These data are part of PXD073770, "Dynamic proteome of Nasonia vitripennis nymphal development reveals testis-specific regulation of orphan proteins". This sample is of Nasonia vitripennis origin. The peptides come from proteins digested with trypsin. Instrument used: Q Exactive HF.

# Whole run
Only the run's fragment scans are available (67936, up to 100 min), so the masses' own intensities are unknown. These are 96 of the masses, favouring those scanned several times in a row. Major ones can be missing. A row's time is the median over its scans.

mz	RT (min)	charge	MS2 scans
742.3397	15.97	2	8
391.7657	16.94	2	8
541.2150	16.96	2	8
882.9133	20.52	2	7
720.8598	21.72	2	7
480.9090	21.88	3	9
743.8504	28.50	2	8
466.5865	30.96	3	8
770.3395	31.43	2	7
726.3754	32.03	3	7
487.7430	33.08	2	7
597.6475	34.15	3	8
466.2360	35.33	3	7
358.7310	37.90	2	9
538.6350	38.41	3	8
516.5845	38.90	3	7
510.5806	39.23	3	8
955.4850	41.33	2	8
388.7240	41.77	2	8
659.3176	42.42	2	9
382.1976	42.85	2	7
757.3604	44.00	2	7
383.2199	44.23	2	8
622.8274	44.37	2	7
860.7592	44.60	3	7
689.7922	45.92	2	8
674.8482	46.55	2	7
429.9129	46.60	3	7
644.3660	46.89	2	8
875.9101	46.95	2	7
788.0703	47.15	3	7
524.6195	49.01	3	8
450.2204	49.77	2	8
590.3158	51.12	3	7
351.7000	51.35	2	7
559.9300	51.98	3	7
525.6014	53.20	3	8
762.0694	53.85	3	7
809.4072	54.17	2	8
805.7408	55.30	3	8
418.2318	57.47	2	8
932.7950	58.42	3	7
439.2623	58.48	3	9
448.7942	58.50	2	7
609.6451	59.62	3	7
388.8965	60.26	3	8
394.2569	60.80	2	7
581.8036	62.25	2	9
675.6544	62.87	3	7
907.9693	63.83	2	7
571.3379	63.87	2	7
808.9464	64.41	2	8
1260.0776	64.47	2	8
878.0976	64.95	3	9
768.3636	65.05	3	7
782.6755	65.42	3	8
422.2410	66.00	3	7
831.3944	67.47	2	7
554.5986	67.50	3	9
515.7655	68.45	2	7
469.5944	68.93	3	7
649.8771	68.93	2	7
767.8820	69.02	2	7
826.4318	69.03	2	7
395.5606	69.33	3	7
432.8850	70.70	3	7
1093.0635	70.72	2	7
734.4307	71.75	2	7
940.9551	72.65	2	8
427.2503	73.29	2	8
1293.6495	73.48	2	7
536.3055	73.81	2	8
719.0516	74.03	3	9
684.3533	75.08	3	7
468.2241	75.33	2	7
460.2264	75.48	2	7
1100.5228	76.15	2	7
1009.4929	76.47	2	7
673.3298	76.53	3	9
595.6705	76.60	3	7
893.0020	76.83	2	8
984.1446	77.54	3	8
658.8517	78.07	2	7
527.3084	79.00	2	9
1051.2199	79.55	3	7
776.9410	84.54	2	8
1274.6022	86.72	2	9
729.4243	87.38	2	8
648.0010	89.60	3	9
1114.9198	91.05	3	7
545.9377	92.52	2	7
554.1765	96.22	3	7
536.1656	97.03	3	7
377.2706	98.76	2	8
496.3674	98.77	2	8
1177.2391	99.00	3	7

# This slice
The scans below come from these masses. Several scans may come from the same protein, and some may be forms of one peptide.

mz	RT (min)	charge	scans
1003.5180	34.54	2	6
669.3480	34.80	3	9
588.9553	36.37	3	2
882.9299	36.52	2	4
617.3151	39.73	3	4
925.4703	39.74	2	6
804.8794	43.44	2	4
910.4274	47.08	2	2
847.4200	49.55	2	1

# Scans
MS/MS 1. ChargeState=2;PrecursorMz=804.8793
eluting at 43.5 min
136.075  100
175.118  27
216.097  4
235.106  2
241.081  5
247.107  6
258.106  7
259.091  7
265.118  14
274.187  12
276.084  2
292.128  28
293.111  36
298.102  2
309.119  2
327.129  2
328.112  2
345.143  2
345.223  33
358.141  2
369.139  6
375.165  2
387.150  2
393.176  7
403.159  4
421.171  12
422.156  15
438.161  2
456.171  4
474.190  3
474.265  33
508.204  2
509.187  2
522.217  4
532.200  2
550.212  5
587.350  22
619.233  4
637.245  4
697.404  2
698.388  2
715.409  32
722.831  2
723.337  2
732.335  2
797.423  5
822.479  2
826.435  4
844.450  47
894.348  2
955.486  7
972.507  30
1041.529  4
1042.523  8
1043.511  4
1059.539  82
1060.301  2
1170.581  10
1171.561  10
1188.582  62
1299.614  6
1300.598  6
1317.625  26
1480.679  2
Peak assignments:
y1 +R	175.118
y2 +V	274.187
y3 +A	345.223
y4 +E	474.265
y5 +L	587.350
y6 +Q	715.409
y7 +E	844.450
y8 +Q	972.507
y9 +S	1059.539
y10 +E	1188.582
y11 +E	1317.625
y12 +Y	1480.679
b3 +GAY	292.128
b4 +E	421.171
b5 +E	550.212
b6 +S	637.245
b8 +QE	894.348
y6-H2O	697.404
y6-NH3	698.388
y7-H2O	826.435
y8-NH3	955.486
y9-H2O	1041.529
y10-H2O	1170.581
y10-NH3	1171.561
y11-H2O	1299.614
y11-NH3	1300.598
y12-NH3++	732.335
b4-H2O	403.159
b5-H2O	532.200
b6-H2O	619.233
a4	393.176
a5	522.217
internal SQ	216.097
internal AY	235.106
internal EE-H2O	241.081
internal QE	258.106
internal EE	259.091
internal YE-CO	265.118
internal YE	293.111
internal YEE	422.156
internal YEES	509.187
imm Y	136.075
Leading candidate: GAYEESQEQLEAVR, near certain, 99%

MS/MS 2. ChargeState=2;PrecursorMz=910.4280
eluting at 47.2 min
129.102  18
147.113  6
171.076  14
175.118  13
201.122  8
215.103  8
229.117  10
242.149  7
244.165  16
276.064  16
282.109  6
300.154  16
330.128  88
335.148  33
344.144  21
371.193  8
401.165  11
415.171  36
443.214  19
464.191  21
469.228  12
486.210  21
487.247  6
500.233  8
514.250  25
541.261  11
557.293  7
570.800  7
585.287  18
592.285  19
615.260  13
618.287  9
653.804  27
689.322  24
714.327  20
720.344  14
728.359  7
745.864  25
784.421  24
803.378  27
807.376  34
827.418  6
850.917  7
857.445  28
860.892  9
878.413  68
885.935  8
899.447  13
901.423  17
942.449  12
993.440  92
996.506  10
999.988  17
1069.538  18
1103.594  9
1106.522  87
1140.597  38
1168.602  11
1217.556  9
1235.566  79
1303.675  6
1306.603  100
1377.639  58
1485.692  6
Peak assignments:
y1 +R	175.118
y2 +C(cam)	335.148
y3 +E	464.191
y4 +K	592.285
y5 +Q	720.344
y6 +S	807.376
y7 +A	878.413
y8 +D	993.440
y9 +L	1106.522
y10 +E	1235.566
y10++	618.287
y11 +A	1306.603
y11++	653.804
y12 +A	1377.639
y12++	689.322
y13++ +L	745.864
y14++ +D	803.378
y15++ +D	860.892
b2 +VD	215.103
b3 +D	330.128
b4 +L	443.214
b5 +A	514.250
b6 +A	585.287
b7 +E	714.327
b8 +L	827.418
b14	1485.692
y10-H2O	1217.556
a6	557.293
p-H2O++	901.423
internal DL-CO	201.122
internal DL	229.117
internal DLA	300.154
internal DDL	344.144
internal DLAA	371.193
Leading candidate: VDDLAAELDASQKEC(cam)R, near certain, 99%

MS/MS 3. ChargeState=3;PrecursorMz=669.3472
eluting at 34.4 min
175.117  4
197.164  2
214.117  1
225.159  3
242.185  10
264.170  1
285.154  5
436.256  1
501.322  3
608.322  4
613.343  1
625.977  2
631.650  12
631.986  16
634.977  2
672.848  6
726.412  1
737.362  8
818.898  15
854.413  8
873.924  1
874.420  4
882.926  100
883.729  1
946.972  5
Peak assignments:
y1 +R	175.117
y4 +AVR	501.322
y7++ +QLE	436.256
y10++ +SQE	608.322
y11++ +E	672.848
y12++ +E	737.362
y13++ +Y	818.898
y14++ +A	854.413
y15++ +G	882.926
y16++ +K	946.972
y16+++	631.650
b2 +LK	242.185
y5-NH3	613.343
y6-NH3	726.412
y15-H2O++	873.924
y15-NH3++	874.420
b2-NH3	225.159
y16+++ isotope	631.986
Leading candidate: LKGAYEESQEQLEAVRR, near certain, 99%

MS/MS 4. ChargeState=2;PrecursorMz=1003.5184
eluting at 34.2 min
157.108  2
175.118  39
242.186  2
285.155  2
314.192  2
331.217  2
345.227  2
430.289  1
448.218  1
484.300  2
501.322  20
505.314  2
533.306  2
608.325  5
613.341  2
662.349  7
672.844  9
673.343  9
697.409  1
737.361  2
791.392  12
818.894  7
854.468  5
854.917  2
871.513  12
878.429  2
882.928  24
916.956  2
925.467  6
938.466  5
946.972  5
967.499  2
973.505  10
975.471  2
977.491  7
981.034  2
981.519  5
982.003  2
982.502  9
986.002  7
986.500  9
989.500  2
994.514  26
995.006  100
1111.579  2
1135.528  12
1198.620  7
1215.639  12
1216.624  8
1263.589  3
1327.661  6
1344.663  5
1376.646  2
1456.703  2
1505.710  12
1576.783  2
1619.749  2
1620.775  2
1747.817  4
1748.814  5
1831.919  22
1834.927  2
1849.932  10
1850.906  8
The same neutral mass as scan 3, in a different charge state and at about the same time. The peaks in common include scan 3's y1, y4, y10++, y11++, y12++, y13++, y15++ and y16++.
Peak assignments:
y1 +R	175.118
y2 +R	331.217
y3 +V	430.289
y4 +A	501.322
y7 +QLE	871.513
y10 +SQE	1215.639
y10++	608.325
y11 +E	1344.663
y11++	672.844
y12++ +E	737.361
y13++ +Y	818.894
y15++ +GA	882.928
y16++ +K	946.972
b2 +LK	242.186
b5 +GAY	533.306
b6 +E	662.349
b7 +E	791.392
b8 +S	878.429
b10 +QE	1135.528
b11 +Q	1263.589
b12 +L	1376.646
b13 +E	1505.710
b16 +AVR	1831.919
y1-H2O	157.108
y2-NH3	314.192
y4-NH3	484.300
y5-NH3	613.341
y7-NH3	854.468
y9-NH3	1111.579
y10-NH3	1198.620
y11-NH3	1327.661
y12-NH3	1456.703
y13-NH3	1619.749
y15-NH3	1747.817
y16-NH3++	938.466
a5	505.314
p-H2O++	994.514
p-NH3++	995.006
y11++ isotope	673.343
y15-NH3 isotope	1748.814
Leading candidate: LKGAYEESQEQLEAVRR, near certain, 99%

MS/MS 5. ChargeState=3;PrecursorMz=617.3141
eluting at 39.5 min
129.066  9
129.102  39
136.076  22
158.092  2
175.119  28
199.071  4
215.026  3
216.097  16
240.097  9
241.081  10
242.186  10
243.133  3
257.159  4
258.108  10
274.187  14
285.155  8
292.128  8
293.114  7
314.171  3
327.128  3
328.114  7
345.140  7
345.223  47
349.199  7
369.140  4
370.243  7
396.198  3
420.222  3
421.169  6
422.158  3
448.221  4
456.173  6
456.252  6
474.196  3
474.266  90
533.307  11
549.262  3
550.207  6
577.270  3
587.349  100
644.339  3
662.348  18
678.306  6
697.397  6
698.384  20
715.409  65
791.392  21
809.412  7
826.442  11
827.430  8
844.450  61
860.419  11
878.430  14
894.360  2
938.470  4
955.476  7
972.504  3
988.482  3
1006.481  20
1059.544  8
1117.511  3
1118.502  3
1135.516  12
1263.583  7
Compared with scan 3, this peptide measures about 156.10 Da lighter. Shared peaks include that scan's b2 and y1. Moved by the same mass: that scan's y4 to 345.223 (y3 here).
Peak assignments:
y1 +R	175.119
y2 +V	274.187
y3 +A	345.223
y4 +E	474.266
y5 +L	587.349
y6 +Q	715.409
y7 +E	844.450
y8 +Q	972.504
y9 +S	1059.544
b2 +LK	242.186
b4 +GA	370.243
b5 +Y	533.307
b6 +E	662.348
b7 +E	791.392
b7++	396.198
b8 +S	878.430
b9 +Q	1006.481
b10 +E	1135.516
b11 +Q	1263.583
y1-NH3	158.092
y2-NH3	257.159
y4-H2O	456.252
y6-H2O	697.397
y6-NH3	698.384
y6-H2O++	349.199
y7-H2O	826.442
y7-NH3	827.430
y8-NH3	955.476
b6-H2O	644.339
b8-H2O	860.419
b10-H2O	1117.511
b10-NH3	1118.502
internal GA	129.066
internal SQ	216.097
internal QE-H2O	240.097
internal LE	243.133
internal QE	258.108
internal GAY	292.128
internal YE	293.114
internal LEA	314.171
internal ESQ-H2O	327.128
internal ESQ	345.140
internal KGAY	420.222
internal GAYE	421.169
internal YEE	422.158
imm Y	136.076
Leading candidate: LKGAYEESQEQLEAVR, likely, 80% or KLGAYEESQEQLEAVR, long shot, 20%

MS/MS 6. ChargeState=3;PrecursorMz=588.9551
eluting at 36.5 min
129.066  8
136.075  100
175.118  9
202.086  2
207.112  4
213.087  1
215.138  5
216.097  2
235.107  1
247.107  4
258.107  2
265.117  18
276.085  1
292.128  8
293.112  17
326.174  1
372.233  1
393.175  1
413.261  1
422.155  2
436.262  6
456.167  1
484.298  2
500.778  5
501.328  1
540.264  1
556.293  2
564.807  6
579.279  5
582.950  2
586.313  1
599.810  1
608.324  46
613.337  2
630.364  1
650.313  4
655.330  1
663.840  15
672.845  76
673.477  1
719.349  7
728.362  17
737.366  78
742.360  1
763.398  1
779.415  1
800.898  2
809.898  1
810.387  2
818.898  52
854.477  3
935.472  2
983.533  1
Compared with scan 1, this peptide measures about 156.10 Da heavier. The peaks in common include that scan's b3 and y1. Moved by the same mass: scan 1's y3 to 501.328 (y4 here), y4 to 630.364 (y5 here).
Peak assignments:
y1 +R	175.118
y4 +AVR	501.328
y5 +E	630.364
y6++ +L	372.233
y7++ +Q	436.262
y8++ +E	500.778
y9++ +Q	564.807
y10++ +S	608.324
y11++ +E	672.845
y12++ +E	737.366
y13++ +Y	818.898
b2 +GA	129.066
b3 +Y	292.128
y3-NH3	413.261
y4-NH3	484.298
y5-NH3	613.337
y7-NH3	854.477
y8-NH3	983.533
y9-NH3++	556.293
y10-NH3++	599.810
y11-H2O++	663.840
y12-H2O++	728.362
y13-H2O++	809.898
y13-NH3++	810.387
p-H2O+++	582.950
internal AY-CO	207.112
internal SQ	216.097
internal AY	235.107
internal QE	258.107
internal YE-CO	265.117
internal YE	293.112
internal YEE	422.155
imm Y	136.075
Leading candidate: GAYEESQEQLEAVRR, near certain, 99%

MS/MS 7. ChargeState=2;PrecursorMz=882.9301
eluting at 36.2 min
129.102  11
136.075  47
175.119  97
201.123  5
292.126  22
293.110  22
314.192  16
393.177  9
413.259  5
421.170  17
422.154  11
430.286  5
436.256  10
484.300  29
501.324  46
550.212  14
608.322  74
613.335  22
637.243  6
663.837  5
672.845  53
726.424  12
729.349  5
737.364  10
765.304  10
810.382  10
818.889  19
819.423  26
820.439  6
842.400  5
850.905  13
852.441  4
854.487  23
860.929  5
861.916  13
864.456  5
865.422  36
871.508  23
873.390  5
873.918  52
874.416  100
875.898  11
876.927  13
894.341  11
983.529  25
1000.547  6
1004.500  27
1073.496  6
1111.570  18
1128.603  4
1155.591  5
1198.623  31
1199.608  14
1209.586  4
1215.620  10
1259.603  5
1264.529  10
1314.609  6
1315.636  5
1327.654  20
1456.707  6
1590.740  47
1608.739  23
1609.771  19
The same neutral mass as scan 6, in a different charge state and at about the same time. The peaks in common include scan 6's b3, y1, y4, y7++, y10++, y11++, y12++ and y13++.
Peak assignments:
y1 +R	175.119
y3 +VR	430.286
y4 +A	501.324
y7 +QLE	871.508
y7++	436.256
y8 +E	1000.547
y9 +Q	1128.603
y10 +S	1215.620
y10++	608.322
y11++ +E	672.845
y12++ +E	737.364
y13++ +Y	818.889
b3 +GAY	292.126
b4 +E	421.170
b5 +E	550.212
b6 +S	637.243
b7 +Q	765.304
b8 +E	894.341
b11 +QLE	1264.529
b14 +AVR	1590.740
y2-NH3	314.192
y3-NH3	413.259
y4-NH3	484.300
y5-NH3	613.335
y6-NH3	726.424
y7-NH3	854.487
y8-NH3	983.529
y9-NH3	1111.570
y10-NH3	1198.623
y11-NH3	1327.654
y11-H2O++	663.837
y12-NH3	1456.707
y13-NH3++	810.382
a4	393.177
p-H2O++	873.918
p-NH3++	874.416
internal YE	293.110
internal YEE	422.154
imm Y	136.075
Leading candidate: GAYEESQEQLEAVRR, near certain, 99%

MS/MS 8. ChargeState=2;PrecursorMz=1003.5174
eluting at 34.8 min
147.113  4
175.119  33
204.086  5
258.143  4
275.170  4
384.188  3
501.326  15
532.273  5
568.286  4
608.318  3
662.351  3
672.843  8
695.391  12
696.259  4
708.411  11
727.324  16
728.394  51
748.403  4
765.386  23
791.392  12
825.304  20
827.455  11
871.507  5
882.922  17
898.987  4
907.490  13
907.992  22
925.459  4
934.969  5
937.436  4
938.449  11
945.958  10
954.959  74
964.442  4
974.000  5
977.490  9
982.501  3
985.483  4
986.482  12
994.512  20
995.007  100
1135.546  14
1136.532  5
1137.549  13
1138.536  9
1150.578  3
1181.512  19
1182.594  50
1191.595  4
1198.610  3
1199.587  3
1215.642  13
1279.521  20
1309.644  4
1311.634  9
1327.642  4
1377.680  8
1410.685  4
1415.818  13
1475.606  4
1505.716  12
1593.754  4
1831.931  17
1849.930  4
Same neutral mass as scan 3, at another charge and at about the same time. The peaks in common include scan 3's y1, y4, y10++, y11++ and y15++.
Peak assignments:
y1 +R	175.119
y4 +AVR	501.326
y7 +QLE	871.507
y10 +SQE	1215.642
y10++	608.318
y11++ +E	672.843
y15++	882.922
b6	662.351
b7 +E	791.392
b10 +SQE	1135.546
b13 +QLE	1505.716
b16 +AVR	1831.931
y10-NH3	1198.610
y11-NH3	1327.642
y16-NH3++	938.449
p-H2O++	994.512
p-NH3++	995.007
Leading candidate: LKGAYEESQEQLEAVRR, very likely, 90%

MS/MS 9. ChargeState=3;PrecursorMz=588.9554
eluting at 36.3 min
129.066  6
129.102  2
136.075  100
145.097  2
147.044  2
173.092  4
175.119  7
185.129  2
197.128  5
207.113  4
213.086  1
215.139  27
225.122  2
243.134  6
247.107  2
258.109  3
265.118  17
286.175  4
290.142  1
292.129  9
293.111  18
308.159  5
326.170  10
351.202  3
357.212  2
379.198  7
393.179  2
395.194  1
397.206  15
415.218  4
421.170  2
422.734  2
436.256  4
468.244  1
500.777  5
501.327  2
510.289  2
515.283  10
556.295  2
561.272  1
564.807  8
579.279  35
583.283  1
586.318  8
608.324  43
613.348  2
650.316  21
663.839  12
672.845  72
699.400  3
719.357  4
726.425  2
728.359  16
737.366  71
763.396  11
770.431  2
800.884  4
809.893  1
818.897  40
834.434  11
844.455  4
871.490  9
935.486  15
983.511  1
The same precursor as scan 6 and at about the same time. The peaks in common include that scan's y4, y7++, y8++, y9++, y10++, y11++, y12++ and y13++.
Peak assignments:
y1 +R	175.119
y4 +AVR	501.327
y7++ +QLE	436.256
y8++ +E	500.777
y9++ +Q	564.807
y10++ +S	608.324
y11++ +E	672.845
y12++ +E	737.366
y13++ +Y	818.897
b2 +GA	129.066
b3 +Y	292.129
b4 +E	421.170
y6-NH3	726.425
y9-NH3++	556.295
y11-H2O++	663.839
y12-H2O++	728.359
y13-H2O++	809.893
p-NH3+++	583.283
internal QE	258.109
internal YE-CO	265.118
internal YE	293.111
imm Y	136.075
Leading candidate: GAYEESQEQLEAVRR, near certain, 99%
Apparently also in the isolation window: EITALAPSTM(ox)K [z=2] - b2 243.134, y3 395.194, b4 415.218, y5 579.279, y6 650.316, y7 763.396, y8 834.434, y9 935.486

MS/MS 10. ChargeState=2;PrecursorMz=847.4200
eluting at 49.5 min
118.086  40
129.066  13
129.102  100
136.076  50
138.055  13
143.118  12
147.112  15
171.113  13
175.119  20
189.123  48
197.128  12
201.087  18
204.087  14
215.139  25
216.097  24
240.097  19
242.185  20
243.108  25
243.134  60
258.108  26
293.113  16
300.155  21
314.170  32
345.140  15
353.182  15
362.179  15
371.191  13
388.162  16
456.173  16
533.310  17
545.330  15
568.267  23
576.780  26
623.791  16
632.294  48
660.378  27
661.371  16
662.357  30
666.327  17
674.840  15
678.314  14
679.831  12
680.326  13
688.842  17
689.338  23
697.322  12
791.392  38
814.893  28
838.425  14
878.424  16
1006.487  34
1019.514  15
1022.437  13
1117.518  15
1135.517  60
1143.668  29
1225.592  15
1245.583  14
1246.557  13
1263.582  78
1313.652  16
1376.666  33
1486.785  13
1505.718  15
Relative to scan 8, this peptide measures about 312.19 Da lighter. Recurring here: scan 8's b6, b7 and b13.
Peak assignments:
y1 +V	118.086
y2 +A	189.123
b2 +LK	242.185
b5 +GAY	533.310
b6 +E	662.357
b7 +E	791.392
b8 +S	878.424
b9 +Q	1006.487
b10 +E	1135.517
b10++	568.267
b11 +Q	1263.582
b11++	632.294
b12 +L	1376.666
b12++	688.842
b13 +E	1505.718
y2-H2O	171.113
y3-H2O	300.155
b10-H2O	1117.518
b11-H2O	1245.583
b11-NH3	1246.557
b11-NH3++	623.791
b12-H2O++	679.831
b12-NH3++	680.326
p-H2O++	838.425
internal GA	129.066
internal EA	201.087
internal LE-CO	215.139
internal SQ	216.097
internal QE-H2O	240.097
internal LE	243.134
internal QE	258.108
internal YE	293.113
internal LEA	314.170
internal ESQ	345.140
internal EQL-H2O	353.182
internal EQL	371.191
imm Y	136.076
b12++ isotope	689.338
Leading candidate: LKGAYEESQEQLEAV, near certain, 98%

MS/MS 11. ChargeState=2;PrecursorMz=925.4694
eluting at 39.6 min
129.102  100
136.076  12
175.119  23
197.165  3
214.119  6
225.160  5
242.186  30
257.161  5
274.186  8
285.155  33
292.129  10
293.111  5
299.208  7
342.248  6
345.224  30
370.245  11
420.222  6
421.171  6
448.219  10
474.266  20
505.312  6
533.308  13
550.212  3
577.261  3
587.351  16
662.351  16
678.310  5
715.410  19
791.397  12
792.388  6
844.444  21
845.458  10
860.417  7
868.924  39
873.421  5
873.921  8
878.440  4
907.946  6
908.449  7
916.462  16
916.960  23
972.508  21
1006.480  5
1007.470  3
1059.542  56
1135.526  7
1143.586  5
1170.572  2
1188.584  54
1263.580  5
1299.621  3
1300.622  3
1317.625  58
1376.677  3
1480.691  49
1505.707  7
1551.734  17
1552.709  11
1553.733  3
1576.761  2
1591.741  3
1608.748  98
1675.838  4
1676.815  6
Compared with scan 3, this peptide measures about 156.10 Da lighter. Recurring here: scan 3's b2 and y1. Shifted by that mass, divided by the ion's charge: that scan's y4 to 345.224 (y3 here), y16++ to 868.924 (y15++ here).
Peak assignments:
y1 +R	175.119
y2 +V	274.186
y3 +A	345.224
y4 +E	474.266
y5 +L	587.351
y6 +Q	715.410
y7 +E	844.444
y8 +Q	972.508
y9 +S	1059.542
y10 +E	1188.584
y11 +E	1317.625
y12 +Y	1480.691
y13 +A	1551.734
y14 +G	1608.748
y15++ +K	868.924
b2 +LK	242.186
b3 +G	299.208
b4 +A	370.245
b5 +Y	533.308
b6 +E	662.351
b7 +E	791.397
b9 +SQ	1006.480
b10 +E	1135.526
b11 +Q	1263.580
b12 +L	1376.677
b13 +E	1505.707
b14 +A	1576.761
y2-NH3	257.161
y10-H2O	1170.572
y11-H2O	1299.621
b2-NH3	225.160
b8-H2O	860.417
a4	342.248
a5	505.312
p-H2O++	916.462
p-NH3++	916.960
internal GAY	292.129
internal YE	293.111
internal KGAY	420.222
internal GAYE	421.171
imm Y	136.076
y11-H2O isotope	1300.622
Leading candidate: LKGAYEESQEQLEAVR, near certain, 99%

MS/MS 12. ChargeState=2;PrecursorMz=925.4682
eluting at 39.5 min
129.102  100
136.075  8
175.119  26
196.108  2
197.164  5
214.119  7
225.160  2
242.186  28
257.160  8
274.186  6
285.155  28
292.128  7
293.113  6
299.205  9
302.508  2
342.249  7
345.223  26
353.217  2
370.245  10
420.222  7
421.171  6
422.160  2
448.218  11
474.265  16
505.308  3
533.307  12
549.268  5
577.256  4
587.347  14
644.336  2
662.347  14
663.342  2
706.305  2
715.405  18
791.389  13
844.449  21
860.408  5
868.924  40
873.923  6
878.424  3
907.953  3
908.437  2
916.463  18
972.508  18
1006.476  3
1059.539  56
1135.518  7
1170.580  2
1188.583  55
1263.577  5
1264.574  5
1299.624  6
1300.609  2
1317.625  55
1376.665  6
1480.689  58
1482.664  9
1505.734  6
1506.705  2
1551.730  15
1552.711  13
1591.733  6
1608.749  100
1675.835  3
Same precursor as scan 11 and at about the same time. The peaks in common include that scan's y8, y9, y10, y11, y12, y13, y14 and y15++.
Peak assignments:
y1 +R	175.119
y2 +V	274.186
y3 +A	345.223
y4 +E	474.265
y5 +L	587.347
y6 +Q	715.405
y7 +E	844.449
y8 +Q	972.508
y9 +S	1059.539
y10 +E	1188.583
y11 +E	1317.625
y12 +Y	1480.689
y13 +A	1551.730
y14 +G	1608.749
y15++ +K	868.924
b2 +LK	242.186
b3 +G	299.205
b4 +A	370.245
b5 +Y	533.307
b6 +E	662.347
b7 +E	791.389
b8 +S	878.424
b9 +Q	1006.476
b10 +E	1135.518
b11 +Q	1263.577
b12 +L	1376.665
y2-NH3	257.160
y10-H2O	1170.580
y11-H2O	1299.624
y11-NH3	1300.609
y14-NH3	1591.733
b2-NH3	225.160
b4-NH3	353.217
b6-H2O	644.336
b8-H2O	860.408
a4	342.249
a5	505.308
p-H2O++	916.463
internal GAY	292.128
internal YE	293.113
internal KGAY	420.222
internal GAYE	421.171
imm Y	136.075
b11 isotope	1264.574
Leading candidate: LKGAYEESQEQLEAVR, near certain, 99%

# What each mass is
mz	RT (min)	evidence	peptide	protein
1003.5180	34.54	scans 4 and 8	LKGAYEESQEQLEAVRR	Myosin heavy chain, muscle (A0A7M7QTN5)
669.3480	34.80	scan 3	LKGAYEESQEQLEAVRR	Myosin heavy chain, muscle (A0A7M7QTN5)
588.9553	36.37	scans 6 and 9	GAYEESQEQLEAVRR	Myosin heavy chain, muscle (A0A7M7QTN5)
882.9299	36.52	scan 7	GAYEESQEQLEAVRR	Myosin heavy chain, muscle (A0A7M7QTN5)
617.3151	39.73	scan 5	LKGAYEESQEQLEAVR (uncertain)	Myosin heavy chain, muscle (A0A7M7QTN5), if the peptide is right
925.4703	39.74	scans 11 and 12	LKGAYEESQEQLEAVR	Myosin heavy chain, muscle (A0A7M7QTN5)
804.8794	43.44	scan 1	GAYEESQEQLEAVR	Myosin heavy chain, muscle (A0A7M7QTN5)
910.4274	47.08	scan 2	VDDLAAELDASQKEC(cam)R	Myosin heavy chain, muscle (A0A7M7QTN5)
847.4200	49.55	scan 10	LKGAYEESQEQLEAV	Myosin heavy chain, muscle (A0A7M7QTN5)

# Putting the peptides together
- Scans 1, 2, 3, 4, 6, 7, 8, 9, 10, 11 and 12: 6 peptides of Myosin heavy chain, muscle (A0A7M7QTN5). These scans cover residues 1462-1477 and 1486-1502 of its 1965 residues. Scan 5 may belong here too.